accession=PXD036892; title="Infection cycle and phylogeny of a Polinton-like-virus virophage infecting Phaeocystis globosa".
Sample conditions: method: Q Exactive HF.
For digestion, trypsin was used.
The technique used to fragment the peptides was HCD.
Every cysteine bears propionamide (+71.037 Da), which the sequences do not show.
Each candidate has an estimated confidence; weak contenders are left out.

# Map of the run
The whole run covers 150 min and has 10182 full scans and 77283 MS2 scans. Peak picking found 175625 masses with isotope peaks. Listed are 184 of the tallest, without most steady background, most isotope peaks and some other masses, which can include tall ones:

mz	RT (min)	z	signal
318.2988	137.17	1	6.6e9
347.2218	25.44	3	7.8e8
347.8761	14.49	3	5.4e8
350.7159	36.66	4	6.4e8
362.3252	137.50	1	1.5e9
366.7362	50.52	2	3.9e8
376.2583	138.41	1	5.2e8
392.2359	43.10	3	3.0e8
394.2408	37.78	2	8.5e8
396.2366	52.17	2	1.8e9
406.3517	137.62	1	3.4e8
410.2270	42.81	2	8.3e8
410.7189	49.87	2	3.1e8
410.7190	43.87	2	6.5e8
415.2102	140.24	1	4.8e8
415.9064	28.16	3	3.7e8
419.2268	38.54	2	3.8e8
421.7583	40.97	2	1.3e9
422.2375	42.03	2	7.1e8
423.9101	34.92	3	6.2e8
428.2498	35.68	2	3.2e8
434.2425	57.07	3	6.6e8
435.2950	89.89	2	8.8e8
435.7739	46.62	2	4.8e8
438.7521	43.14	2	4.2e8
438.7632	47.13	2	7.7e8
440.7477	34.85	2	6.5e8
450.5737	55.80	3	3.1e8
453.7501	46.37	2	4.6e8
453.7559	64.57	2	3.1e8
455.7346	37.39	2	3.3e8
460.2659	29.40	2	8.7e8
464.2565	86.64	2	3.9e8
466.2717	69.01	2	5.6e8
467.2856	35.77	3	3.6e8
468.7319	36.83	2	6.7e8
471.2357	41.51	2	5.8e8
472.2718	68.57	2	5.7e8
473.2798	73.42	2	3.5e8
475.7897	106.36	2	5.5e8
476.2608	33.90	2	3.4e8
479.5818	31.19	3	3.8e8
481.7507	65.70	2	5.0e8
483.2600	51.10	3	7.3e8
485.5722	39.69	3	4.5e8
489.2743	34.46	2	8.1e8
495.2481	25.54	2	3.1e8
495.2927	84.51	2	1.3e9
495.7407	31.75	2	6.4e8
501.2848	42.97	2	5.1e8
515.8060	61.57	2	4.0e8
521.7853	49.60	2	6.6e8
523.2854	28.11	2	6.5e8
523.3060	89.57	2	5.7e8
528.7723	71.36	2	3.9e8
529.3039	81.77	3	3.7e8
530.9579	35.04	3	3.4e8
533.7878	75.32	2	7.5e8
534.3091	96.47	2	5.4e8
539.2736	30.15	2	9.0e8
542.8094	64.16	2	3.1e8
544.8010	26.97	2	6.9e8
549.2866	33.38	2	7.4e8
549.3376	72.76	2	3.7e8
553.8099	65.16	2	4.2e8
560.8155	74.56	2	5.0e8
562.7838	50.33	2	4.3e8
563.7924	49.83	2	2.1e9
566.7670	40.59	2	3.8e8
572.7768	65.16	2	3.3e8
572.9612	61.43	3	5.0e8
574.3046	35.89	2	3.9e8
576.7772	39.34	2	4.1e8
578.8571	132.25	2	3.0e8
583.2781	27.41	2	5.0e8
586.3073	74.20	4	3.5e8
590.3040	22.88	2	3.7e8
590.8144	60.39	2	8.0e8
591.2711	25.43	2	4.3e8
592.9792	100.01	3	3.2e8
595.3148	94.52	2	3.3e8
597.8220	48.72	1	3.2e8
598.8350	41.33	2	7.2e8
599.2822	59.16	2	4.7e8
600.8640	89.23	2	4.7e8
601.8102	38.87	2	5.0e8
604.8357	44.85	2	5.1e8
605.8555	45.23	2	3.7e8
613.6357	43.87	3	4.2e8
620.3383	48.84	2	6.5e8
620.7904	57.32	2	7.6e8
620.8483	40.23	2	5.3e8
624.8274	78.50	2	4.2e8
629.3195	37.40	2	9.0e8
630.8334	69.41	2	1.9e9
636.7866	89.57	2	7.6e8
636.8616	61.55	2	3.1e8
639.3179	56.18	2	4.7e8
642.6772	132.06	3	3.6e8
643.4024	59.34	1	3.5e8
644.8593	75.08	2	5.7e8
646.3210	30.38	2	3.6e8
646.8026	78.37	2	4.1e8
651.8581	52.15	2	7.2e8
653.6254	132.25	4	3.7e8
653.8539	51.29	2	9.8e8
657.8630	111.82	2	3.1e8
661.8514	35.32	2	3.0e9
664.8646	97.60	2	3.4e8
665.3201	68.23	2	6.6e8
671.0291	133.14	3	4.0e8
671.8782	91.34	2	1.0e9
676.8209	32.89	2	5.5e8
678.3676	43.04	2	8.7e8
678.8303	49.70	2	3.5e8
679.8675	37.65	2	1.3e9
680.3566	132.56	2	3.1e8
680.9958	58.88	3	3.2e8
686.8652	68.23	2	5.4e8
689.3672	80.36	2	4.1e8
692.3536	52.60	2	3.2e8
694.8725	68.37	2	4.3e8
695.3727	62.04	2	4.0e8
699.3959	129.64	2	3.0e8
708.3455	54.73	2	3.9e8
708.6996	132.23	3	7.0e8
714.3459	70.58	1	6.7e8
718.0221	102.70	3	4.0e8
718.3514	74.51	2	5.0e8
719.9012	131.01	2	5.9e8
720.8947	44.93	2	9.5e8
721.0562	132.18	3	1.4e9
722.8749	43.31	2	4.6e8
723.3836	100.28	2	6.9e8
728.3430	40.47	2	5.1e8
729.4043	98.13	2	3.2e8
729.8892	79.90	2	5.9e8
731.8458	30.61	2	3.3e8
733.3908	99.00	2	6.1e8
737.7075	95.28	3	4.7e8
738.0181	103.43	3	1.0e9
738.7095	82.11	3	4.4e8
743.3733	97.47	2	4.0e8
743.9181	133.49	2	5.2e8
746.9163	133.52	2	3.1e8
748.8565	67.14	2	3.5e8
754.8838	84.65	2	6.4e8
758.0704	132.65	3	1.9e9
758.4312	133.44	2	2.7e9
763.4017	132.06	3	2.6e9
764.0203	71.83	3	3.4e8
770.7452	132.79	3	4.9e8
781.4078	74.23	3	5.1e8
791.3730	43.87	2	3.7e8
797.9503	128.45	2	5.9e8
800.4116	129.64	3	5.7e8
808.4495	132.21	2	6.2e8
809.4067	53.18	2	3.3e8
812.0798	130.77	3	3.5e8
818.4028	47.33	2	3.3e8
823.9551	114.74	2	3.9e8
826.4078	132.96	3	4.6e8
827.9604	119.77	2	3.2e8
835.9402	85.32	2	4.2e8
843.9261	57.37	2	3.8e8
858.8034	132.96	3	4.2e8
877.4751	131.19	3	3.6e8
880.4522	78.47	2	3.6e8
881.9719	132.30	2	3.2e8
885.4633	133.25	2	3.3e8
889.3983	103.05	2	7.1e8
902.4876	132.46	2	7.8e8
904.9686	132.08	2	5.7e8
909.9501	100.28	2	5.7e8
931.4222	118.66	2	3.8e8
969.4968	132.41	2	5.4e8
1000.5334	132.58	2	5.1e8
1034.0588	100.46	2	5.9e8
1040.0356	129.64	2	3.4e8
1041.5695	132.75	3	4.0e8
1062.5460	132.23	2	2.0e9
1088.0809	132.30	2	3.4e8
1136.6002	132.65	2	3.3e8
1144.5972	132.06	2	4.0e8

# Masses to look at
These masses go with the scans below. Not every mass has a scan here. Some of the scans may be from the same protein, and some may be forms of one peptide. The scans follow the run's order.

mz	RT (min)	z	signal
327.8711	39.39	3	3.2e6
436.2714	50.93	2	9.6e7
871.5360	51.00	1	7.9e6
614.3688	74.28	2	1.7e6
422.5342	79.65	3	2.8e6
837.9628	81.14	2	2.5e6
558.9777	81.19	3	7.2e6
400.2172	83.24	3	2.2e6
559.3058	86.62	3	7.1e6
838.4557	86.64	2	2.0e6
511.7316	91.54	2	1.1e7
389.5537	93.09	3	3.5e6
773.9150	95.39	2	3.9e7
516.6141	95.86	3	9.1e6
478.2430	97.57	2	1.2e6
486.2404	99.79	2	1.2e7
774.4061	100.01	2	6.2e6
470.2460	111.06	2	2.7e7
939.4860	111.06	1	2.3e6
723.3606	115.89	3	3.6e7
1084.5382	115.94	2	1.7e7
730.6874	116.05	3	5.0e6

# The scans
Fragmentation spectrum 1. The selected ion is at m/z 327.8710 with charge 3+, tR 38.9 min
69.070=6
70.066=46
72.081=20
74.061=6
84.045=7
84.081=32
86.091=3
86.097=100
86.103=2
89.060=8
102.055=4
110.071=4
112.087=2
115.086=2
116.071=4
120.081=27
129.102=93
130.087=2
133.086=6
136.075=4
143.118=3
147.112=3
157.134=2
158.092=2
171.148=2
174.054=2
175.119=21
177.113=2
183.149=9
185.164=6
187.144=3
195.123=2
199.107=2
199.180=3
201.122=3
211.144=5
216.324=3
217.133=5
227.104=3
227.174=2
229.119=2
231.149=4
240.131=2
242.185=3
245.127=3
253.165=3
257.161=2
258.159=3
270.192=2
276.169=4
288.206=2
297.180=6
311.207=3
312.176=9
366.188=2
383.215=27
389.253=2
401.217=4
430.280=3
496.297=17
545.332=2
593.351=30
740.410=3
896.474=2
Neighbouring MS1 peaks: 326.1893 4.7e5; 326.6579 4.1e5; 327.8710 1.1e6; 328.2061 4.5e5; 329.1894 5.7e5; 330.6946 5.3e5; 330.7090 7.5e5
Top candidate: IKFPLAHR (98%)
From: Large ribosomal subunit protein eL20 domain-containing protein (PANT1444_LOCUS13721, A0A7S0HMV8, Phaeocystis antarctica)
Peak identities: 70.066 -> P immonium, 84.081 -> K-NH3 immonium, 86.097 -> L/I immonium, 110.071 -> H immonium, 112.087 -> R-NH3 immonium, 120.081 -> F immonium, 158.092 -> y1-NH3, 175.119 -> y1, 183.149 -> internal-PL-CO, 211.144 -> internal-PL, 217.133 -> internal-FP-CO, 242.185 -> b2, 245.127 -> internal-FP, 276.169 -> internal-KF, 297.180 -> y5^2+, 312.176 -> y2, 366.188 -> y3-NH3, 383.215 -> y3, 389.253 -> b3, 496.297 -> y4, 593.351 -> y5, 740.410 -> y6

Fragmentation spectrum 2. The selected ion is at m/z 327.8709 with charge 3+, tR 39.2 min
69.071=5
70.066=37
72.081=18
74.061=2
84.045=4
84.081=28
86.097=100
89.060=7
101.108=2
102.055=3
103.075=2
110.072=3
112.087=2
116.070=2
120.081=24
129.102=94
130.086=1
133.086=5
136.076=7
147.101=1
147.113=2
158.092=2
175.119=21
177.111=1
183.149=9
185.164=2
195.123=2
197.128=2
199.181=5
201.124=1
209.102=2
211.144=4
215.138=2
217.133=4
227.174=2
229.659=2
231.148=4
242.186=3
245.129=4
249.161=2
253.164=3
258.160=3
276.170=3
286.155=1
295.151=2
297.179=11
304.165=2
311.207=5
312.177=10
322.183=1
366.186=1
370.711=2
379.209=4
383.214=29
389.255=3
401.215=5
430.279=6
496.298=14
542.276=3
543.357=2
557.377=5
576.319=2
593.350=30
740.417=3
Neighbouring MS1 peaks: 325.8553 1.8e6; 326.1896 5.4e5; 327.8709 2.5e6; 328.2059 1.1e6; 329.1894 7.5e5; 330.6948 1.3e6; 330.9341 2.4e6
The same precursor as scan 1 and at about the same time. Shared peaks include scan 1's b3, y1, y2, y3, y4, y5, y5^2+ and y6.
Top candidate: IKFPLAHR (98%)
From: Large ribosomal subunit protein eL20 domain-containing protein (PANT1444_LOCUS13721, A0A7S0HMV8, Phaeocystis antarctica)
Peak identities: 70.066 -> P immonium, 84.081 -> K-NH3 immonium, 86.097 -> L/I immonium, 101.108 -> K immonium, 110.072 -> H immonium, 112.087 -> R-NH3 immonium, 120.081 -> F immonium, 158.092 -> y1-NH3, 175.119 -> y1, 183.149 -> internal-PL-CO, 209.102 -> internal-AH, 211.144 -> internal-PL, 217.133 -> internal-FP-CO, 242.186 -> b2, 245.129 -> internal-FP, 276.170 -> internal-KF, 295.151 -> y2-NH3, 297.179 -> y5^2+, 312.177 -> y2, 366.186 -> y3-NH3, 370.711 -> y6^2+, 383.214 -> y3, 389.255 -> b3, 496.298 -> y4, 576.319 -> y5-NH3, 593.350 -> y5, 740.417 -> y6

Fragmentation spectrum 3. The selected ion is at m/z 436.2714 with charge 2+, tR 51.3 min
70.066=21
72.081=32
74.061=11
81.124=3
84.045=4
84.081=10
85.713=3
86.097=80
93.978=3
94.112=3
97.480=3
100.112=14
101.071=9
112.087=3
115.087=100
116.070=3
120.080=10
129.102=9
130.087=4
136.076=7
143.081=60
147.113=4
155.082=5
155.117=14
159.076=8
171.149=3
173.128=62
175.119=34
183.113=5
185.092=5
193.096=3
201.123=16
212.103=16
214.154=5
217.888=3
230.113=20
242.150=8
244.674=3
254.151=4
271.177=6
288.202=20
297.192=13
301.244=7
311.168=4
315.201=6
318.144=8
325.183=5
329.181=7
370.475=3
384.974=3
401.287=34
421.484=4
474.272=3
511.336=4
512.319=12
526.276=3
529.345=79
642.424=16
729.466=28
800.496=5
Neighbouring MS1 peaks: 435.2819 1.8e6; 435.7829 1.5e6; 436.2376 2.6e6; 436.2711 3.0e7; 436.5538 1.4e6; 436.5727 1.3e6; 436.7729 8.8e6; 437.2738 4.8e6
Top candidate: AASIQILR (99%)
From: Large ribosomal subunit protein eL20 domain-containing protein (PANT1444_LOCUS13721, A0A7S0HMV8, Phaeocystis antarctica)
Peak identities: 84.045 -> Q-NH3 immonium, 86.097 -> L/I immonium, 101.071 -> Q immonium, 112.087 -> R-NH3 immonium, 115.087 -> a2, 143.081 -> b2, 159.076 -> internal-AS, 173.128 -> internal-SI-CO, 175.119 -> y1, 183.113 -> internal-SI-H2O, 201.123 -> internal-SI, 212.103 -> b3-H2O, 214.154 -> internal-IQ-CO, 230.113 -> b3, 242.150 -> internal-IQ, 271.177 -> y2-NH3, 288.202 -> y2, 325.183 -> b4-H2O, 329.181 -> internal-SIQ, 401.287 -> y3, 511.336 -> y4-H2O, 512.319 -> y4-NH3, 529.345 -> y4, 642.424 -> y5, 729.466 -> y6, 800.496 -> y7

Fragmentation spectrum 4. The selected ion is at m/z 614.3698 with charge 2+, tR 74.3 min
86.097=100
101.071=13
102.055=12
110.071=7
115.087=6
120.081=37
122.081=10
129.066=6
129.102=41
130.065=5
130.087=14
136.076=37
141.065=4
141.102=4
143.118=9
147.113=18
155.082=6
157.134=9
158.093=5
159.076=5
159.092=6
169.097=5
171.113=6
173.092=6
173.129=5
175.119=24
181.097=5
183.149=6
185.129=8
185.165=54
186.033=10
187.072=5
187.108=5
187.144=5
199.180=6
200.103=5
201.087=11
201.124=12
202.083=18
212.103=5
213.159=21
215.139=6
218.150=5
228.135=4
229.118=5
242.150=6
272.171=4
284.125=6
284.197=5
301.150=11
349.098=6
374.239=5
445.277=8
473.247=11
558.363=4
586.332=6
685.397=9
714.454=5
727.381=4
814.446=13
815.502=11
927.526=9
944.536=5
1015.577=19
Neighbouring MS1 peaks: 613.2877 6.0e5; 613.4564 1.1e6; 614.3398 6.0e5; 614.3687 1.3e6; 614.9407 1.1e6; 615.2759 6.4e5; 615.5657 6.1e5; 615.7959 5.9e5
Top candidate: VIAETVGIANLK (99%)
From: TATA box binding protein associated factor (TAF) histone-like fold domain-containing protein (PANT1444_LOCUS13408, A0A7S0HMF2, Phaeocystis antarctica)
Peak identities: 86.097 -> L/I immonium, 102.055 -> E immonium, 129.102 -> y1-H2O, 130.087 -> y1-NH3, 147.113 -> y1, 185.165 -> a2, 213.159 -> b2, 242.150 -> internal-GIA, 284.197 -> b3, 374.239 -> y3, 445.277 -> y4, 558.363 -> y5, 714.454 -> y7, 815.502 -> y8, 944.536 -> y9, 1015.577 -> y10

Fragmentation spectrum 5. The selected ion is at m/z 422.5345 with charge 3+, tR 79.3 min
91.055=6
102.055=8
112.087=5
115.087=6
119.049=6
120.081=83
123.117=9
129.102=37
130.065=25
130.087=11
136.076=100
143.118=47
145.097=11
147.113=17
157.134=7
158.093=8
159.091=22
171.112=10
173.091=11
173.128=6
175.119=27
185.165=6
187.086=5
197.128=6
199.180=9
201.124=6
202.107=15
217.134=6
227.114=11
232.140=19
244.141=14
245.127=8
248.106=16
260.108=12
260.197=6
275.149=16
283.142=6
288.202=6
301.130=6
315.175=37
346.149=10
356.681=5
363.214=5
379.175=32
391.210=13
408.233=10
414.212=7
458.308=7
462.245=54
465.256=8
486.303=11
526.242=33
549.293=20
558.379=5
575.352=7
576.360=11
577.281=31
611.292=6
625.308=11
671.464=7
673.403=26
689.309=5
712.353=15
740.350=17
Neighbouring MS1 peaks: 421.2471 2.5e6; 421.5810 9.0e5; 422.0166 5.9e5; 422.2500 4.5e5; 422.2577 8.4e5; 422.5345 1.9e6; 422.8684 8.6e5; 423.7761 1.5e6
Top candidate: SRFWYFM(ox)GR (99%)
From: Large ribosomal subunit protein eL20 domain-containing protein (PANT1444_LOCUS13721, A0A7S0HMV8, Phaeocystis antarctica)
Peak identities: 112.087 -> R-NH3 immonium, 120.081 -> F immonium, 136.076 -> Y immonium, 158.093 -> y1-NH3, 159.091 -> W immonium, 175.119 -> y1, 227.114 -> b2-NH3, 232.140 -> y2, 244.141 -> b2, 315.175 -> y3-CH4SO, 363.214 -> a3, 379.175 -> y3, 391.210 -> b3, 462.245 -> y4-CH4SO, 526.242 -> y4, 549.293 -> a4, 577.281 -> b4, 625.308 -> y5-CH4SO, 689.309 -> y5, 712.353 -> a5, 740.350 -> b5

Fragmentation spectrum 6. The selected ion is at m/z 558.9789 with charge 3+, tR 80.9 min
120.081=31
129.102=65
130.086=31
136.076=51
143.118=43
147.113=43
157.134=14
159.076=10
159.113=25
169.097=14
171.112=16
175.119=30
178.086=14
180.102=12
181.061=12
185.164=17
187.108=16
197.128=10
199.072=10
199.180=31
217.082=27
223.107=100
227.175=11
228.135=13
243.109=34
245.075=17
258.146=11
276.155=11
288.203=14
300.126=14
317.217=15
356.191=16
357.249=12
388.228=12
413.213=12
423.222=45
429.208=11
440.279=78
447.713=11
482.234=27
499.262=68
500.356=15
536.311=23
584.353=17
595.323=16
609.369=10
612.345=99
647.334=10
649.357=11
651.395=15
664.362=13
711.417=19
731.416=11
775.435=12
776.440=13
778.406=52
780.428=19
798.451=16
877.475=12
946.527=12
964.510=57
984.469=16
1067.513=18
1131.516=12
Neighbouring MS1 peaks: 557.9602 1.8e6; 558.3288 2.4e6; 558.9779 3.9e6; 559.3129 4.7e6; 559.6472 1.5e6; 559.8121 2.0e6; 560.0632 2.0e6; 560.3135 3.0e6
Top candidate: KANGQIVSVNQIFEK (99%)
From: Large ribosomal subunit protein eL20 domain-containing protein (PANT1444_LOCUS13721, A0A7S0HMV8, Phaeocystis antarctica)
Peak identities: 120.081 -> F immonium, 129.102 -> y1-H2O, 130.086 -> y1-NH3, 147.113 -> y1, 243.109 -> internal-ANG, 258.146 -> y2-H2O, 276.155 -> y2, 356.191 -> internal-NQI, 413.213 -> internal-NGQI, 423.222 -> y3, 429.208 -> internal-SVNQ, 482.234 -> b5-NH3, 499.262 -> b5, 536.311 -> y4, 584.353 -> a6, 595.323 -> b6-NH3, 612.345 -> b6, 647.334 -> y5-NH3, 664.362 -> y5, 711.417 -> b7, 778.406 -> y6, 780.428 -> b8-H2O, 798.451 -> b8, 877.475 -> y7, 964.510 -> y8

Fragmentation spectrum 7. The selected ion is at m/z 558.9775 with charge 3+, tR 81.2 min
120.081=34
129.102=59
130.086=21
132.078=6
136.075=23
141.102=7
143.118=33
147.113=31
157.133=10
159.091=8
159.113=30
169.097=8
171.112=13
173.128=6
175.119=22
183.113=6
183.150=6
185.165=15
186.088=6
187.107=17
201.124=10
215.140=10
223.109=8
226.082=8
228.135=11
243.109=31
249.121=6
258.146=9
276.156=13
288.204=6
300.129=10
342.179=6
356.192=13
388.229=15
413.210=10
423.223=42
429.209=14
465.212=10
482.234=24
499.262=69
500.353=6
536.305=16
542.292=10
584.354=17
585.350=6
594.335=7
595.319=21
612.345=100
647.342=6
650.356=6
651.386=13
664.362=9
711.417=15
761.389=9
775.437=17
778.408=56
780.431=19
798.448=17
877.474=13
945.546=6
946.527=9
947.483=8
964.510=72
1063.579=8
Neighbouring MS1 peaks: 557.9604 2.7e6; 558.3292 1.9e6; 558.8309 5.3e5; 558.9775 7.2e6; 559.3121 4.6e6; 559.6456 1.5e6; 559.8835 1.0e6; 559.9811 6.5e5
Same precursor as scan 6 and at about the same time. Shared peaks include that scan's y1, y2, y3, y4, y5, y6, y7 and y8.
Top candidate: KANGQIVSVNQIFEK (99%)
From: Large ribosomal subunit protein eL20 domain-containing protein (PANT1444_LOCUS13721, A0A7S0HMV8, Phaeocystis antarctica)
Peak identities: 120.081 -> F immonium, 129.102 -> y1-H2O, 130.086 -> y1-NH3, 147.113 -> y1, 159.113 -> internal-VS-CO, 169.097 -> internal-VS-H2O, 183.113 -> b2-NH3, 186.088 -> internal-AN, 187.107 -> internal-VS, 243.109 -> internal-NQ, 258.146 -> y2-H2O, 276.156 -> y2, 300.129 -> internal-NGQ, 342.179 -> internal-VNQ, 356.192 -> internal-NQI, 423.223 -> y3, 429.209 -> internal-SVNQ, 482.234 -> b5-NH3, 499.262 -> b5, 536.305 -> y4, 584.354 -> a6, 594.335 -> b6-H2O, 595.319 -> b6-NH3, 612.345 -> b6, 647.342 -> y5-NH3, 664.362 -> y5, 711.417 -> b7, 761.389 -> y6-NH3, 778.408 -> y6, 780.431 -> b8-H2O, 798.448 -> b8, 877.474 -> y7, 947.483 -> y8-NH3, 964.510 -> y8, 1063.579 -> y9

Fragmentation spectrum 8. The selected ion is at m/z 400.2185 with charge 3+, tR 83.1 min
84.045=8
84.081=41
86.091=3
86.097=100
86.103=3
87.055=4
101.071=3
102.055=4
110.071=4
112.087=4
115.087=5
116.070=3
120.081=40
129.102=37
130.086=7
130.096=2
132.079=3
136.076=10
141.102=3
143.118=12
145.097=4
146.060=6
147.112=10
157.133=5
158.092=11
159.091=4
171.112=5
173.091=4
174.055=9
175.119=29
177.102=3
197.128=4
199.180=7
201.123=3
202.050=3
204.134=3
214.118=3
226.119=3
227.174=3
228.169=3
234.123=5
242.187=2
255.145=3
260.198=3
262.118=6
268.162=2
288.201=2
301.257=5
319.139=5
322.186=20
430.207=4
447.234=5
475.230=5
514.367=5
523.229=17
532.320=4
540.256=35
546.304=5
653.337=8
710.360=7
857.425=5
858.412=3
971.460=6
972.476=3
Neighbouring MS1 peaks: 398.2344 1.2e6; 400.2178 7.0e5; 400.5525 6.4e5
Top candidate: VKNFGIW(diox)FR (90%)
From: Large ribosomal subunit protein eL20 domain-containing protein (PANT1444_LOCUS13721, A0A7S0HMV8, Phaeocystis antarctica)
Peak identities: 84.081 -> K-NH3 immonium, 86.097 -> L/I immonium, 87.055 -> N immonium, 112.087 -> R-NH3 immonium, 120.081 -> F immonium, 143.118 -> internal-GI-CO, 158.092 -> y1-NH3, 159.091 -> W immonium, 171.112 -> internal-GI, 175.119 -> y1, 228.169 -> b2, 262.118 -> y3-NH3^2+, 319.139 -> internal-NFG, 322.186 -> y2, 447.234 -> internal-KNFG, 523.229 -> y3-NH3, 540.256 -> y3, 546.304 -> b5, 653.337 -> y4, 710.360 -> y5, 857.425 -> y6, 971.460 -> y7

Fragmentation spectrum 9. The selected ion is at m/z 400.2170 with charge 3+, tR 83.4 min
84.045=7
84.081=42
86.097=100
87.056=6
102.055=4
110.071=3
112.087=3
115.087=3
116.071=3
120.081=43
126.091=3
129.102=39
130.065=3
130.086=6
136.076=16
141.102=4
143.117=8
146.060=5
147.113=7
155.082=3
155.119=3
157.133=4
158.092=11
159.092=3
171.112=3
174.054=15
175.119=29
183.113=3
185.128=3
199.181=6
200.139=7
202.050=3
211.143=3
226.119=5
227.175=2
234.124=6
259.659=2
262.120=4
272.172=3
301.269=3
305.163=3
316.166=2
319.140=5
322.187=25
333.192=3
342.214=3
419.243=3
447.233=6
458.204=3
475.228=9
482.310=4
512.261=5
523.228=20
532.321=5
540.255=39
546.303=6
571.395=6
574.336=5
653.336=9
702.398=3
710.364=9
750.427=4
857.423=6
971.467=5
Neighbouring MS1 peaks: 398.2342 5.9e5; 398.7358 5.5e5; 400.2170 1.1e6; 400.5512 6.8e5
The same precursor as scan 8 and at about the same time. The peaks in common include that scan's b5, y1, y2, y3, y4, y5, y6 and y7.
Top candidate: VKNFGIW(diox)FR (90%)
From: Large ribosomal subunit protein eL20 domain-containing protein (PANT1444_LOCUS13721, A0A7S0HMV8, Phaeocystis antarctica)
Peak identities: 84.081 -> K-NH3 immonium, 86.097 -> L/I immonium, 87.056 -> N immonium, 112.087 -> R-NH3 immonium, 120.081 -> F immonium, 143.117 -> internal-GI-CO, 158.092 -> y1-NH3, 159.092 -> W immonium, 171.112 -> internal-GI, 175.119 -> y1, 211.143 -> b2-NH3, 262.120 -> y3-NH3^2+, 305.163 -> y2-NH3, 319.140 -> internal-NFG, 322.187 -> y2, 342.214 -> b3, 447.233 -> internal-KNFG, 523.228 -> y3-NH3, 540.255 -> y3, 546.303 -> b5, 653.336 -> y4, 710.364 -> y5, 857.423 -> y6, 971.467 -> y7

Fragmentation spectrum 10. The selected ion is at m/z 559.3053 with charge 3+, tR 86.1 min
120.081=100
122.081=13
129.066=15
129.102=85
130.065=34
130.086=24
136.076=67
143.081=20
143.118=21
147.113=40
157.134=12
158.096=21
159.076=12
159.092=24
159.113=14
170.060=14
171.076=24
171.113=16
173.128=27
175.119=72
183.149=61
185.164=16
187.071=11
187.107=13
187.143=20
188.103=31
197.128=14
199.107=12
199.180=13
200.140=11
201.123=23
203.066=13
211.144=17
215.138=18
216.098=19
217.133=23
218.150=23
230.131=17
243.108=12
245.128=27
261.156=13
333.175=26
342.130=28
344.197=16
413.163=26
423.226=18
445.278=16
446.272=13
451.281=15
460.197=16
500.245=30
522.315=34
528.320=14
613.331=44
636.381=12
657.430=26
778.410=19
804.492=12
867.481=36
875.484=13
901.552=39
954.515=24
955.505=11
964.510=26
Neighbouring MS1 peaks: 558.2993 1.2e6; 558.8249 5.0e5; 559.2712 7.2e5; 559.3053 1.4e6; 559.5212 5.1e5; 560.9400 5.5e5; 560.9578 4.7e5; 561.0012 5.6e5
Compared with scan 6, this peptide measures about 0.98 Da heavier. Shared peaks include that scan's y1, y3, y6 and y8. Moved by the same mass: scan 6's b5 to 500.245, b6 to 613.331.
Top candidate: KAN(deam)GQIVSVNQIFEK (85%) or KANGQ(deam)IVSVNQIFEK (10%)
Same sequence; the site is what is uncertain.
From: Large ribosomal subunit protein eL20 domain-containing protein (PANT1444_LOCUS13721, A0A7S0HMV8, Phaeocystis antarctica)
Peak identities under the best match: 120.081 -> F immonium, 129.102 -> y1-H2O, 130.086 -> y1-NH3, 147.113 -> y1, 200.140 -> b2, 423.226 -> y3, 500.245 -> b5, 613.331 -> b6, 778.410 -> y6, 964.510 -> y8

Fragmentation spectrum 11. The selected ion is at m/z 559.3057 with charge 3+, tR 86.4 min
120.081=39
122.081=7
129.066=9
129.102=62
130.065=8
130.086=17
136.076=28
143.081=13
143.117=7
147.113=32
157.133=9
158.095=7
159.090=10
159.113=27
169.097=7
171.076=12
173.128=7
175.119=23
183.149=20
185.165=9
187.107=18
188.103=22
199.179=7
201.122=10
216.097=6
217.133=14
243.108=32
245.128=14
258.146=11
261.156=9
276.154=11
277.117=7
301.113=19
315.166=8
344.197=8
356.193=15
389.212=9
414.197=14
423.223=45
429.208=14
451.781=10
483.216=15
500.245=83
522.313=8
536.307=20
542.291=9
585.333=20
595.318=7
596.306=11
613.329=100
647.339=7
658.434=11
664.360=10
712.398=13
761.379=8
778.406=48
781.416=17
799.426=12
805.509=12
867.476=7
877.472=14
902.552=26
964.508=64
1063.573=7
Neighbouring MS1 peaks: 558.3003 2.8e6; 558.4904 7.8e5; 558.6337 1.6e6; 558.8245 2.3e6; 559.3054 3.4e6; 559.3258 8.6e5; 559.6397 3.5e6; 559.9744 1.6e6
The same precursor as scan 10 and at about the same time. Shared peaks include that scan's b5, b6, y1, y3, y6 and y8.
Top candidate: KAN(deam)GQIVSVNQIFEK (90%)
From: Large ribosomal subunit protein eL20 domain-containing protein (PANT1444_LOCUS13721, A0A7S0HMV8, Phaeocystis antarctica)
Peak identities: 120.081 -> F immonium, 129.102 -> y1-H2O, 130.086 -> y1-NH3, 147.113 -> y1, 159.113 -> internal-VS-CO, 169.097 -> internal-VS-H2O, 187.107 -> internal-VS, 243.108 -> internal-NQ, 258.146 -> y2-H2O, 276.154 -> y2, 277.117 -> internal-FE, 301.113 -> internal-N(deam)GQ, 315.166 -> b3, 356.193 -> internal-NQI, 414.197 -> internal-N(deam)GQI, 423.223 -> y3, 429.208 -> internal-SVNQ, 483.216 -> b5-NH3, 500.245 -> b5, 536.307 -> y4, 585.333 -> a6, 595.318 -> b6-H2O, 596.306 -> b6-NH3, 613.329 -> b6, 647.339 -> y5-NH3, 664.360 -> y5, 712.398 -> b7, 761.379 -> y6-NH3, 778.406 -> y6, 781.416 -> b8-H2O, 799.426 -> b8, 877.472 -> y7, 964.508 -> y8, 1063.573 -> y9

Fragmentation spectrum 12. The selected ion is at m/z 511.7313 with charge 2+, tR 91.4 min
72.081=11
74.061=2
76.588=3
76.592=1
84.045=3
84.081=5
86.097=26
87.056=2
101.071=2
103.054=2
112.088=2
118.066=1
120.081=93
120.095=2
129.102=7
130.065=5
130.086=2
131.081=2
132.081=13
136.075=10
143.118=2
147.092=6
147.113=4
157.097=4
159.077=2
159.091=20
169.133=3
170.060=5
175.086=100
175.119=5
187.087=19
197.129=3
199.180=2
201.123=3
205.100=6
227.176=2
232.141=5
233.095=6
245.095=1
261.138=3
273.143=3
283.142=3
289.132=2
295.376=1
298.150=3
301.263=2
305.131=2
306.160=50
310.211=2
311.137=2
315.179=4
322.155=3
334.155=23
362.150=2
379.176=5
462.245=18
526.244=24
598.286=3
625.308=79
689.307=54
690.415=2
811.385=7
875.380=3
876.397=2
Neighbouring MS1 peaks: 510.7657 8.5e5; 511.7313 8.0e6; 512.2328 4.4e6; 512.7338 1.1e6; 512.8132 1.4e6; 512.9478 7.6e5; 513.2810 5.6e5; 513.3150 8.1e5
Against scan 5, this peptide measures about 243.13 Da lighter. Shared peaks include scan 5's y1, y2, y3, y4 and y5. Moved by the same mass: scan 5's b4 to 334.155 (b2 here).
Top candidate: FWYFM(ox)GR (99%)
From: Large ribosomal subunit protein eL20 domain-containing protein (PANT1444_LOCUS13721, A0A7S0HMV8, Phaeocystis antarctica)
Peak identities: 112.088 -> R-NH3 immonium, 120.081 -> F immonium, 136.075 -> Y immonium, 159.091 -> W immonium, 175.119 -> y1, 232.141 -> y2, 283.142 -> internal-YF-CO, 306.160 -> a2, 311.137 -> internal-YF, 315.179 -> y3-CH4SO, 334.155 -> b2, 362.150 -> y3-NH3, 379.176 -> y3, 462.245 -> y4-CH4SO, 526.244 -> y4, 625.308 -> y5-CH4SO, 689.307 -> y5, 811.385 -> y6-CH4SO, 875.380 -> y6

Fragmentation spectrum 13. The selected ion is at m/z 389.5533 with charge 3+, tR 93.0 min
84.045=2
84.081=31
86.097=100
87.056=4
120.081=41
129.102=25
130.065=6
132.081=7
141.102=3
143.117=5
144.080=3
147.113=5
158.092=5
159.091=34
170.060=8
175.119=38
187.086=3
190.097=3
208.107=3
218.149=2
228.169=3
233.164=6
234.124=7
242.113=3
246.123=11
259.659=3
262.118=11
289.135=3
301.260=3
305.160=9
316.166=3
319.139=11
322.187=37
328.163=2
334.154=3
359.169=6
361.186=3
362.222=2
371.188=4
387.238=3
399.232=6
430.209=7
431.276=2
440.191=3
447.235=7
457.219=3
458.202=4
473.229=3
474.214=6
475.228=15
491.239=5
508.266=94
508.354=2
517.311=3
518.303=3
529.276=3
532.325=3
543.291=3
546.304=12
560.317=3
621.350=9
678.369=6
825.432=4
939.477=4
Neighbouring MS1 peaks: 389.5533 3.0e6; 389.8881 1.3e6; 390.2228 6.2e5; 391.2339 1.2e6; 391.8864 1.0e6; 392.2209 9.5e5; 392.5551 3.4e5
Against scan 9, the neutral mass is about 31.99 Da lighter. The peaks in common include scan 9's b5, y1 and y2. Shifted by that mass: scan 9's y3 to 508.266, y4 to 621.350, y5 to 678.369, y6 to 825.432, y7 to 939.477.
Top candidate: VKNFGIWFR (99%)
From: Large ribosomal subunit protein eL20 domain-containing protein (PANT1444_LOCUS13721, A0A7S0HMV8, Phaeocystis antarctica)
Peak identities: 84.081 -> K-NH3 immonium, 86.097 -> L/I immonium, 87.056 -> N immonium, 120.081 -> F immonium, 158.092 -> y1-NH3, 159.091 -> W immonium, 175.119 -> y1, 228.169 -> b2, 234.124 -> internal-NF-CO, 246.123 -> y3-NH3^2+, 262.118 -> internal-NF, 305.160 -> y2-NH3, 319.139 -> internal-NFG, 322.187 -> y2, 334.154 -> internal-WF, 447.235 -> internal-IWF, 491.239 -> y3-NH3, 508.266 -> y3, 518.303 -> a5, 529.276 -> b5-NH3, 546.304 -> b5, 621.350 -> y4, 678.369 -> y5, 825.432 -> y6, 939.477 -> y7

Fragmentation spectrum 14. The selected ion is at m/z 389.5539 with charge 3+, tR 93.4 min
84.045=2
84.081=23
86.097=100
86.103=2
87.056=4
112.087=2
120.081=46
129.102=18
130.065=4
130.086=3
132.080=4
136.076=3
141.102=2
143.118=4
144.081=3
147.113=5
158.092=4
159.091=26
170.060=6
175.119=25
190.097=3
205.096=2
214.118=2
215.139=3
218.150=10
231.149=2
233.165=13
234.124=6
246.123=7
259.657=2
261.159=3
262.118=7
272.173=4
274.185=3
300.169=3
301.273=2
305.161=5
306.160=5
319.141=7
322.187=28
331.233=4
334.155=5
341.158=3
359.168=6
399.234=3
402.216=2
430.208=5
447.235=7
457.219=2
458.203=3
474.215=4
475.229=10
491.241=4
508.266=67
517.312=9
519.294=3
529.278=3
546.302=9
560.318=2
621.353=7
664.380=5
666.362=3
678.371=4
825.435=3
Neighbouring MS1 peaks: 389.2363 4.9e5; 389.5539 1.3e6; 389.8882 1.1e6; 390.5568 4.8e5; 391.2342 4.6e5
The same precursor as scan 13 and at about the same time. Recurring here: that scan's b5, y1, y2, y3, y4, y5 and y6.
Top candidate: VKNFGIWFR (99%)
From: Large ribosomal subunit protein eL20 domain-containing protein (PANT1444_LOCUS13721, A0A7S0HMV8, Phaeocystis antarctica)
Peak identities: 84.081 -> K-NH3 immonium, 86.097 -> L/I immonium, 87.056 -> N immonium, 112.087 -> R-NH3 immonium, 120.081 -> F immonium, 158.092 -> y1-NH3, 159.091 -> W immonium, 175.119 -> y1, 205.096 -> internal-FG, 234.124 -> internal-NF-CO, 246.123 -> y3-NH3^2+, 262.118 -> internal-NF, 300.169 -> internal-IW, 305.161 -> y2-NH3, 306.160 -> internal-WF-CO, 319.141 -> internal-NFG, 322.187 -> y2, 334.155 -> internal-WF, 447.235 -> internal-IWF, 491.241 -> y3-NH3, 508.266 -> y3, 529.278 -> b5-NH3, 546.302 -> b5, 621.353 -> y4, 678.371 -> y5, 825.435 -> y6

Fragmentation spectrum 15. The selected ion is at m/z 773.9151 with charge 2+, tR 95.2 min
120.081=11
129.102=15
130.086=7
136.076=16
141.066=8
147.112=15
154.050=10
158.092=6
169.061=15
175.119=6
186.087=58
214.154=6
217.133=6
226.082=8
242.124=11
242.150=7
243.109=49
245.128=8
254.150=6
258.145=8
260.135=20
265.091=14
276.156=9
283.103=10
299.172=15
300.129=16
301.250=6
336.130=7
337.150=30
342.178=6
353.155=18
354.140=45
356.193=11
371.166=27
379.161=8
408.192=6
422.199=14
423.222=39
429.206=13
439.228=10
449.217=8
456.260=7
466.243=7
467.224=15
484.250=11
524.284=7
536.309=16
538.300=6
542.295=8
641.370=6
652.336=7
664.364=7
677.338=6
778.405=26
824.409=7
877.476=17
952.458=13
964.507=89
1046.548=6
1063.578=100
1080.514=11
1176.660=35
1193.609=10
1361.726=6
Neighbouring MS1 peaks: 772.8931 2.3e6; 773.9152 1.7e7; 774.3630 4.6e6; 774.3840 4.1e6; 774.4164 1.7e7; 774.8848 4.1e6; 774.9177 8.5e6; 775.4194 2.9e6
Against scan 7, this peptide measures about 128.10 Da lighter. Recurring here: scan 7's y2, y3, y4, y5, y6, y7, y8 and y9. Moved by the same mass: that scan's b5 to 371.166 (b4 here), b6 to 484.250 (b5 here).
Top candidate: ANGQIVSVNQIFEK (99%)
From: Large ribosomal subunit protein eL20 domain-containing protein (PANT1444_LOCUS13721, A0A7S0HMV8, Phaeocystis antarctica)
Peak identities: 120.081 -> F immonium, 129.102 -> y1-H2O, 130.086 -> y1-NH3, 147.112 -> y1, 158.092 -> a2, 169.061 -> b2-NH3, 186.087 -> b2, 214.154 -> internal-QI-CO, 226.082 -> b3-NH3, 242.150 -> internal-QI, 243.109 -> b3, 258.145 -> y2-H2O, 276.156 -> y2, 299.172 -> internal-GQI, 300.129 -> internal-NGQ, 342.178 -> internal-VNQ, 353.155 -> b4-H2O, 354.140 -> b4-NH3, 356.193 -> internal-NQI, 371.166 -> b4, 423.222 -> y3, 429.206 -> internal-SVNQ, 466.243 -> b5-H2O, 467.224 -> b5-NH3, 484.250 -> b5, 536.309 -> y4, 652.336 -> b7-H2O, 664.364 -> y5, 778.405 -> y6, 877.476 -> y7, 964.507 -> y8, 1046.548 -> y9-NH3, 1063.578 -> y9, 1176.660 -> y10, 1361.726 -> y12

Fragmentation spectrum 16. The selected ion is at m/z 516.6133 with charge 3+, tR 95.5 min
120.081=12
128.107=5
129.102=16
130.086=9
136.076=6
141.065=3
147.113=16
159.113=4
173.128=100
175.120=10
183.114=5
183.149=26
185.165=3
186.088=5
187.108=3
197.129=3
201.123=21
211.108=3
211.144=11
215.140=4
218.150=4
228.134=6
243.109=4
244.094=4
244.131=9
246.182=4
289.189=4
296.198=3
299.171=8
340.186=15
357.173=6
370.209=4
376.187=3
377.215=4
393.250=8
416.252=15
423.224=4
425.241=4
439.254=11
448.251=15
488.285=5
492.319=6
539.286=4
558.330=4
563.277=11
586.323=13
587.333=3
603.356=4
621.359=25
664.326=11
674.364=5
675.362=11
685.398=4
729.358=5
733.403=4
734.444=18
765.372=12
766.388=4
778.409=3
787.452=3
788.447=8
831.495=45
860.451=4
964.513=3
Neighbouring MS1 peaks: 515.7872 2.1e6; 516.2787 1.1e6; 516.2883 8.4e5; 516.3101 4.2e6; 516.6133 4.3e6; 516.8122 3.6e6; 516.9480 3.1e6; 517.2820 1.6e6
Top candidate: ANGQIVSVNQIFEK via the M+1 peak (70%) or other (30%)
From: Large ribosomal subunit protein eL20 domain-containing protein (PANT1444_LOCUS13721, A0A7S0HMV8, Phaeocystis antarctica), if the peptide is right
Peak identities: 120.081 -> F immonium, 129.102 -> y1-H2O, 130.086 -> y1-NH3, 147.113 -> y1, 186.088 -> b2, 243.109 -> b3, 423.224 -> y3, 778.409 -> y6, 860.451 -> y7-NH3, 964.513 -> y8

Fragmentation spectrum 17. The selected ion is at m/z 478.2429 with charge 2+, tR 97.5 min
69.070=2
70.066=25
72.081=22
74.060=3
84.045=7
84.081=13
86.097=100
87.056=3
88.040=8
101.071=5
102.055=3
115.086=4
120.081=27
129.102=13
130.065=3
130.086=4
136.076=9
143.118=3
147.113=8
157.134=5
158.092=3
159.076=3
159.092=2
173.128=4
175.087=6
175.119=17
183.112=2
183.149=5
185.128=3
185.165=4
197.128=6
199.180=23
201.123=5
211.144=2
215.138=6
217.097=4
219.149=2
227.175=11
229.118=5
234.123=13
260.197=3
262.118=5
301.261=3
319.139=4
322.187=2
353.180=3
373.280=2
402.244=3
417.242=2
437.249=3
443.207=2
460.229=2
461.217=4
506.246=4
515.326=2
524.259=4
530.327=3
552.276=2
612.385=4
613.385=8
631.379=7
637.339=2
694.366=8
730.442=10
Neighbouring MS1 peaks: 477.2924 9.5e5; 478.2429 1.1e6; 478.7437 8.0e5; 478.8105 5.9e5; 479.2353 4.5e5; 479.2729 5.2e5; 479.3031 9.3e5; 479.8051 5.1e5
Top candidate: NFGIW(ox)FR (70%) or other (30%)
From: Large ribosomal subunit protein eL20 domain-containing protein (PANT1444_LOCUS13721, A0A7S0HMV8, Phaeocystis antarctica), if the peptide is right
Peak identities: 86.097 -> L/I immonium, 87.056 -> a1, 120.081 -> F immonium, 158.092 -> y1-NH3, 159.092 -> W immonium, 175.119 -> y1, 234.123 -> a2, 262.118 -> b2, 319.139 -> b3, 322.187 -> y2, 506.246 -> y3-H2O, 524.259 -> y3, 637.339 -> y4, 694.366 -> y5

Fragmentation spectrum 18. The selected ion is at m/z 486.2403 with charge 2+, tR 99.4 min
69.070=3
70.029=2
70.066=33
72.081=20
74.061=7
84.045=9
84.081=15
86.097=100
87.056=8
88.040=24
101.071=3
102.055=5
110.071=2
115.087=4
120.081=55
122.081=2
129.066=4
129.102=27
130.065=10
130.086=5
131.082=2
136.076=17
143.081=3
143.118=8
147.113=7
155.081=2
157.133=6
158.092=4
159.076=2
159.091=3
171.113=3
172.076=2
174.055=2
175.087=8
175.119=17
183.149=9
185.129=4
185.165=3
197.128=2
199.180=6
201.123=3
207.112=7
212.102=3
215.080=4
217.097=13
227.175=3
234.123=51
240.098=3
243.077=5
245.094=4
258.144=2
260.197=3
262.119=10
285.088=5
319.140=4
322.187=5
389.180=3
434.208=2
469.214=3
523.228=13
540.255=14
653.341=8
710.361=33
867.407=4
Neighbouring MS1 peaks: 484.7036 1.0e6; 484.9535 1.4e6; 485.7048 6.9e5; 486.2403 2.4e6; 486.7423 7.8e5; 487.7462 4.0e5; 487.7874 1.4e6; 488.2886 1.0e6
Against scan 9, the neutral mass is about 227.16 Da lighter. Recurring here: that scan's y1, y2, y3, y4 and y5. Shifted by that mass: scan 9's b5 to 319.140 (b3 here).
Top candidate: NFGIW(diox)FR (90%)
From: Large ribosomal subunit protein eL20 domain-containing protein (PANT1444_LOCUS13721, A0A7S0HMV8, Phaeocystis antarctica)
Peak identities: 86.097 -> L/I immonium, 87.056 -> a1, 120.081 -> F immonium, 143.118 -> internal-GI-CO, 158.092 -> y1-NH3, 159.091 -> W immonium, 171.113 -> internal-GI, 175.119 -> y1, 234.123 -> a2, 245.094 -> b2-NH3, 262.119 -> b2, 319.140 -> b3, 322.187 -> y2, 389.180 -> internal-GIW(diox), 523.228 -> y3-NH3, 540.255 -> y3, 653.341 -> y4, 710.361 -> y5

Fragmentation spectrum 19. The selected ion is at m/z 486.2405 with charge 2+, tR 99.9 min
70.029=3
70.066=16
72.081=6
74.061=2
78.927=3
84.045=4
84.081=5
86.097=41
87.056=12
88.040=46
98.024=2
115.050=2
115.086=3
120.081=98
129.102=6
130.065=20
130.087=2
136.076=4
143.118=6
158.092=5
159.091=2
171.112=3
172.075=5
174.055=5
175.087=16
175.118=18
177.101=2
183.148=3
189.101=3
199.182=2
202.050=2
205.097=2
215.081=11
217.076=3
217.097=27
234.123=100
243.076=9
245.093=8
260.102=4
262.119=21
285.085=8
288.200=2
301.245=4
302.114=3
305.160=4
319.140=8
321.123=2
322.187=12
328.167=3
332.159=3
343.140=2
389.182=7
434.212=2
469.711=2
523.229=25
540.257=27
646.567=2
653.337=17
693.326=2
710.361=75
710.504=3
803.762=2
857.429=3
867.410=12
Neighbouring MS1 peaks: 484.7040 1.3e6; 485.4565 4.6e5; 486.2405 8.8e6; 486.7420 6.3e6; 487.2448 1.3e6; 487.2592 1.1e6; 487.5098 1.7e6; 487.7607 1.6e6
Same precursor as scan 18 and at about the same time. Recurring here: scan 18's b2, b3, y1, y2, y3, y4 and y5.
Top candidate: NFGIW(diox)FR (90%)
From: Large ribosomal subunit protein eL20 domain-containing protein (PANT1444_LOCUS13721, A0A7S0HMV8, Phaeocystis antarctica)
Peak identities: 86.097 -> L/I immonium, 87.056 -> a1, 120.081 -> F immonium, 143.118 -> internal-GI-CO, 158.092 -> y1-NH3, 159.091 -> W immonium, 171.112 -> internal-GI, 175.118 -> y1, 177.101 -> internal-FG-CO, 205.097 -> internal-FG, 234.123 -> a2, 245.093 -> b2-NH3, 262.119 -> b2, 302.114 -> b3-NH3, 305.160 -> y2-NH3, 319.140 -> b3, 322.187 -> y2, 332.159 -> internal-IW(diox), 389.182 -> internal-GIW(diox), 523.229 -> y3-NH3, 540.257 -> y3, 653.337 -> y4, 710.361 -> y5, 857.429 -> y6

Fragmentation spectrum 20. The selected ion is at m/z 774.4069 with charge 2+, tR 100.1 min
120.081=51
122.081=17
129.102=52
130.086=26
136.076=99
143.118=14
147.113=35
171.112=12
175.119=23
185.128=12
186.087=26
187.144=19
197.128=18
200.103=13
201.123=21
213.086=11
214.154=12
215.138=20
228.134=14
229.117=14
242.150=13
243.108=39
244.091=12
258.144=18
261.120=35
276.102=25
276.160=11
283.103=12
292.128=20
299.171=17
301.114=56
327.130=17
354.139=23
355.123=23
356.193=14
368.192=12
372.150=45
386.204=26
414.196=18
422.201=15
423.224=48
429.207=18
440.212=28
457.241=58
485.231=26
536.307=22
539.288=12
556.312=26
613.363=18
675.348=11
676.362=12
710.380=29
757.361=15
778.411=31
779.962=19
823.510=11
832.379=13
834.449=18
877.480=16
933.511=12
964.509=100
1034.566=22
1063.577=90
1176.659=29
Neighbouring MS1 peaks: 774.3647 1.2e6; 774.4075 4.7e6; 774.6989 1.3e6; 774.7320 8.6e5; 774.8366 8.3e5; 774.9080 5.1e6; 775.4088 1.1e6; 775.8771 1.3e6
Top candidate: ANGQ(deam)IVSVNQIFEK (50%) or AN(deam)GQIVSVNQIFEK (50%)
Same sequence; the site is what is uncertain.
From: Large ribosomal subunit protein eL20 domain-containing protein (PANT1444_LOCUS13721, A0A7S0HMV8, Phaeocystis antarctica)
Peak identities under the best match: 120.081 -> F immonium, 129.102 -> y1-H2O, 130.086 -> y1-NH3, 147.113 -> y1, 186.087 -> b2, 214.154 -> internal-QI-CO, 242.150 -> internal-QI, 243.108 -> b3, 258.144 -> y2-H2O, 301.114 -> internal-NGQ(deam), 354.139 -> b4-H2O, 355.123 -> b4-NH3, 356.193 -> internal-NQI, 372.150 -> b4, 414.196 -> internal-NGQ(deam)I, 423.224 -> y3, 429.207 -> internal-SVNQ, 457.241 -> a5, 485.231 -> b5, 536.307 -> y4, 778.411 -> y6, 877.480 -> y7, 964.509 -> y8, 1063.577 -> y9, 1176.659 -> y10

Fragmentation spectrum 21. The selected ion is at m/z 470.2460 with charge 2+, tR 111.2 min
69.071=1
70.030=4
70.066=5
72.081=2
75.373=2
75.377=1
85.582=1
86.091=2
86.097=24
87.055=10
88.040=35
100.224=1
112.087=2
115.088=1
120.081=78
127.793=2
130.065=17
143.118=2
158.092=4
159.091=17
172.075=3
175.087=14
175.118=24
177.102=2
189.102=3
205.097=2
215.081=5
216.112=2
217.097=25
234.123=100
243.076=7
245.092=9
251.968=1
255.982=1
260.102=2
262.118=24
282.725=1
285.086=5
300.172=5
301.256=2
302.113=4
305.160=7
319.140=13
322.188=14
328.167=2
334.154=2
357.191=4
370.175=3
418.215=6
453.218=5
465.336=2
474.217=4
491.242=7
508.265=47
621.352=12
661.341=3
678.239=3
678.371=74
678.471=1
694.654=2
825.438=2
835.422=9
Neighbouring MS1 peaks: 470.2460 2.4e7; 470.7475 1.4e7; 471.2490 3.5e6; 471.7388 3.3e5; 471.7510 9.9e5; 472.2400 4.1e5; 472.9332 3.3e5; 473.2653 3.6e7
Against scan 18, this peptide measures about 31.99 Da lighter. Recurring here: that scan's b2, b3, y1 and y2. Moved by the same mass: that scan's y3 to 508.265, y4 to 621.352, y5 to 678.371.
Top candidate: NFGIWFR (99%)
From: Large ribosomal subunit protein eL20 domain-containing protein (PANT1444_LOCUS13721, A0A7S0HMV8, Phaeocystis antarctica)
Peak identities: 86.097 -> L/I immonium, 87.055 -> a1, 112.087 -> R-NH3 immonium, 120.081 -> F immonium, 158.092 -> y1-NH3, 159.091 -> W immonium, 175.118 -> y1, 177.102 -> internal-FG-CO, 205.097 -> internal-FG, 234.123 -> a2, 245.092 -> b2-NH3, 262.118 -> b2, 300.172 -> internal-IW, 302.113 -> b3-NH3, 305.160 -> y2-NH3, 319.140 -> b3, 322.188 -> y2, 334.154 -> internal-WF, 357.191 -> internal-GIW, 491.242 -> y3-NH3, 508.265 -> y3, 621.352 -> y4, 661.341 -> y5-NH3, 678.371 -> y5, 825.438 -> y6

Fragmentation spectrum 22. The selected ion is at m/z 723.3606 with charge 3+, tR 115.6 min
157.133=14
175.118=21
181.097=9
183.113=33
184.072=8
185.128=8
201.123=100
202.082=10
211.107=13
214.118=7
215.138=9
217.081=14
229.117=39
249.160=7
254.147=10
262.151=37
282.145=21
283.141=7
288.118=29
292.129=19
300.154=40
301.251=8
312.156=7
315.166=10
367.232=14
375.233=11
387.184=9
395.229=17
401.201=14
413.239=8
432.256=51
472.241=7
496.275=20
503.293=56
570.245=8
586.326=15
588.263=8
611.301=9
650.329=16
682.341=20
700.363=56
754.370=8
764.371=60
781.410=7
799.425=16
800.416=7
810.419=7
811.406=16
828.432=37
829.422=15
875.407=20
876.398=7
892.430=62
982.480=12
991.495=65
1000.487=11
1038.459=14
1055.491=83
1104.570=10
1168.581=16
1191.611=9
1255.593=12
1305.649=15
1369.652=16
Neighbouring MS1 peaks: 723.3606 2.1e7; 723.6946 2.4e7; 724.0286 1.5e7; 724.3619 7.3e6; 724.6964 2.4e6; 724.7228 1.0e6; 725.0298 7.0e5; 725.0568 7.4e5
Top candidate: EVALTDAVNSLYQNM(ox)AGLSR (99%)
From: Large ribosomal subunit protein eL20 domain-containing protein (PANT1444_LOCUS13721, A0A7S0HMV8, Phaeocystis antarctica)
Peak identities: 157.133 -> internal-AL-CO, 175.118 -> y1, 184.072 -> internal-NS-H2O, 185.128 -> internal-AL, 201.123 -> a2, 202.082 -> internal-NS, 211.107 -> b2-H2O, 214.118 -> internal-VN, 215.138 -> internal-LT, 217.081 -> internal-TD, 229.117 -> b2, 262.151 -> y2, 282.145 -> b3-H2O, 288.118 -> internal-TDA, 292.129 -> internal-YQ, 300.154 -> b3, 315.166 -> internal-NSL, 375.233 -> y3, 387.184 -> internal-TDAV, 395.229 -> b4-H2O, 401.201 -> internal-ALTD, 413.239 -> b4, 432.256 -> y4, 496.275 -> b5-H2O, 503.293 -> y5, 586.326 -> y6-CH4SO, 611.301 -> b6-H2O, 650.329 -> y6, 682.341 -> b7-H2O, 764.371 -> y7, 781.410 -> b8-H2O, 799.425 -> b8, 828.432 -> y8-CH4SO, 875.407 -> y8-NH3, 892.430 -> y8, 982.480 -> b10-H2O, 991.495 -> y9-CH4SO, 1000.487 -> b10, 1038.459 -> y9-NH3, 1055.491 -> y9, 1168.581 -> y10, 1191.611 -> y11-CH4SO, 1255.593 -> y11, 1305.649 -> y12-CH4SO, 1369.652 -> y12

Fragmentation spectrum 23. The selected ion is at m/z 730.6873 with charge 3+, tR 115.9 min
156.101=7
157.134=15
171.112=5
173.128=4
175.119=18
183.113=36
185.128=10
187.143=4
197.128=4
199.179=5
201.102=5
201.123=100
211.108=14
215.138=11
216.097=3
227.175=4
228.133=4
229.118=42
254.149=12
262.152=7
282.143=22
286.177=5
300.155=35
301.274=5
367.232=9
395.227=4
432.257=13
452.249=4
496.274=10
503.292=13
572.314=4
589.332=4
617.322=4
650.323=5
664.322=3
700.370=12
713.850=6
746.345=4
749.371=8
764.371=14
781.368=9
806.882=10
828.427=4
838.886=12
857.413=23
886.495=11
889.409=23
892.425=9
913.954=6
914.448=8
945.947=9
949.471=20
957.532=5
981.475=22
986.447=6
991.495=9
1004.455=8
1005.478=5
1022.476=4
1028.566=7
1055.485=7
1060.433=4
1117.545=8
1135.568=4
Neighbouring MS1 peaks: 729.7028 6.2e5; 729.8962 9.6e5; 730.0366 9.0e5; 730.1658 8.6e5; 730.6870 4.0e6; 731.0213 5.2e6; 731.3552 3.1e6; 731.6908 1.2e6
Against scan 22, the neutral mass is about 21.98 Da heavier. The peaks in common include that scan's y1, y2, y4, y5, y6, y7, y8 and y9. Moved by the same mass: scan 22's b10 to 1022.476.
Top candidate: EVALTDAVNSLYQNM(ox)AGLSR + a sodium ion in place of a proton (+21.982 Da) (site open) (90%)
From: Large ribosomal subunit protein eL20 domain-containing protein (PANT1444_LOCUS13721, A0A7S0HMV8, Phaeocystis antarctica)
Peak identities: 157.134 -> internal-AL-CO, 171.112 -> internal-VA, 175.119 -> y1, 185.128 -> internal-AL, 187.143 -> internal-LT-CO, 197.128 -> internal-LT-H2O, 201.123 -> a2, 211.108 -> b2-H2O, 215.138 -> internal-LT, 229.118 -> b2, 262.152 -> y2, 282.143 -> b3-H2O, 286.177 -> internal-ALT, 300.155 -> b3, 395.227 -> b4-H2O, 432.257 -> y4, 496.274 -> b5-H2O, 503.292 -> y5, 650.323 -> y6, 700.370 -> y7-CH4SO, 764.371 -> y7, 806.882 -> y15-CH4SO^2+, 828.427 -> y8-CH4SO, 838.886 -> y15^2+, 857.413 -> y16-CH4SO^2+, 889.409 -> y16^2+, 892.425 -> y8, 913.954 -> y17-CH4SO^2+, 914.448 -> y17-CH4SO^2+ 13C, 945.947 -> y17^2+, 949.471 -> y18-CH4SO^2+, 981.475 -> y18^2+, 991.495 -> y9-CH4SO, 1004.455 -> b10-H2O, 1022.476 -> b10, 1055.485 -> y9, 1117.545 -> b11-H2O, 1135.568 -> b11

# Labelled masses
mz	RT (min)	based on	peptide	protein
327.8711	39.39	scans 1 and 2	IKFPLAHR	Large ribosomal subunit protein eL20 domain-containing protein (A0A7S0HMV8)
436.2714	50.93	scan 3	AASIQILR	Large ribosomal subunit protein eL20 domain-containing protein (A0A7S0HMV8)
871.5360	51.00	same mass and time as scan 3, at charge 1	AASIQILR	Large ribosomal subunit protein eL20 domain-containing protein (A0A7S0HMV8)
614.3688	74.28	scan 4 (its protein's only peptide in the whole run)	VIAETVGIANLK	TATA box binding protein associated factor (TAF) histone-like fold domain-containing protein (A0A7S0HMF2) (rests on one peptide)
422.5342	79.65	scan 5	SRFWYFM(ox)GR	Large ribosomal subunit protein eL20 domain-containing protein (A0A7S0HMV8)
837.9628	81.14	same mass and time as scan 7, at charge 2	KANGQIVSVNQIFEK	Large ribosomal subunit protein eL20 domain-containing protein (A0A7S0HMV8)
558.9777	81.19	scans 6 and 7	KANGQIVSVNQIFEK	Large ribosomal subunit protein eL20 domain-containing protein (A0A7S0HMV8)
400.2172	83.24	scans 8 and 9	VKNFGIW(diox)FR	Large ribosomal subunit protein eL20 domain-containing protein (A0A7S0HMV8)
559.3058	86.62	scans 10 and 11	KAN(deam)GQIVSVNQIFEK	Large ribosomal subunit protein eL20 domain-containing protein (A0A7S0HMV8)
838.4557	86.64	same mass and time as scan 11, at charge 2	KAN(deam)GQIVSVNQIFEK	Large ribosomal subunit protein eL20 domain-containing protein (A0A7S0HMV8)
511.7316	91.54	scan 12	FWYFM(ox)GR	Large ribosomal subunit protein eL20 domain-containing protein (A0A7S0HMV8)
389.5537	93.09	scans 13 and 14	VKNFGIWFR	Large ribosomal subunit protein eL20 domain-containing protein (A0A7S0HMV8)
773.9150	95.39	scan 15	ANGQIVSVNQIFEK	Large ribosomal subunit protein eL20 domain-containing protein (A0A7S0HMV8)
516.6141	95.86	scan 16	ANGQIVSVNQIFEK via the M+1 peak (uncertain)	Large ribosomal subunit protein eL20 domain-containing protein (A0A7S0HMV8), if the peptide is right
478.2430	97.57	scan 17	NFGIW(ox)FR (uncertain)	Large ribosomal subunit protein eL20 domain-containing protein (A0A7S0HMV8), if the peptide is right
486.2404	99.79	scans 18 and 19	NFGIW(diox)FR	Large ribosomal subunit protein eL20 domain-containing protein (A0A7S0HMV8)
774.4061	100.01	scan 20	ANGQ(deam)IVSVNQIFEK (site uncertain)	Large ribosomal subunit protein eL20 domain-containing protein (A0A7S0HMV8)
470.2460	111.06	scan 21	NFGIWFR	Large ribosomal subunit protein eL20 domain-containing protein (A0A7S0HMV8)
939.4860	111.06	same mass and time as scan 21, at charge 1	NFGIWFR	Large ribosomal subunit protein eL20 domain-containing protein (A0A7S0HMV8)
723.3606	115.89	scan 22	EVALTDAVNSLYQNM(ox)AGLSR	Large ribosomal subunit protein eL20 domain-containing protein (A0A7S0HMV8)
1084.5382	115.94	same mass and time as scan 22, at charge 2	EVALTDAVNSLYQNM(ox)AGLSR	Large ribosomal subunit protein eL20 domain-containing protein (A0A7S0HMV8)
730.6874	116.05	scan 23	EVALTDAVNSLYQNM(ox)AGLSR + a sodium ion in place of a proton (+21.982 Da) (site open)	Large ribosomal subunit protein eL20 domain-containing protein (A0A7S0HMV8)

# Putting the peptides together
- Scans 1, 2, 3, 5, 6, 7, 8, 9, 10, 11, 12, 13, 14, 15, 18, 19, 20, 21, 22 and 23: 9 peptides of Large ribosomal subunit protein eL20 domain-containing protein (PANT1444_LOCUS13721, A0A7S0HMV8, Phaeocystis antarctica). These scans cover residues 64-72, 78-92, 97-105, 121-140, 143-150 and 172-179 of its 201 residues. Scans 16 and 17 may belong here too.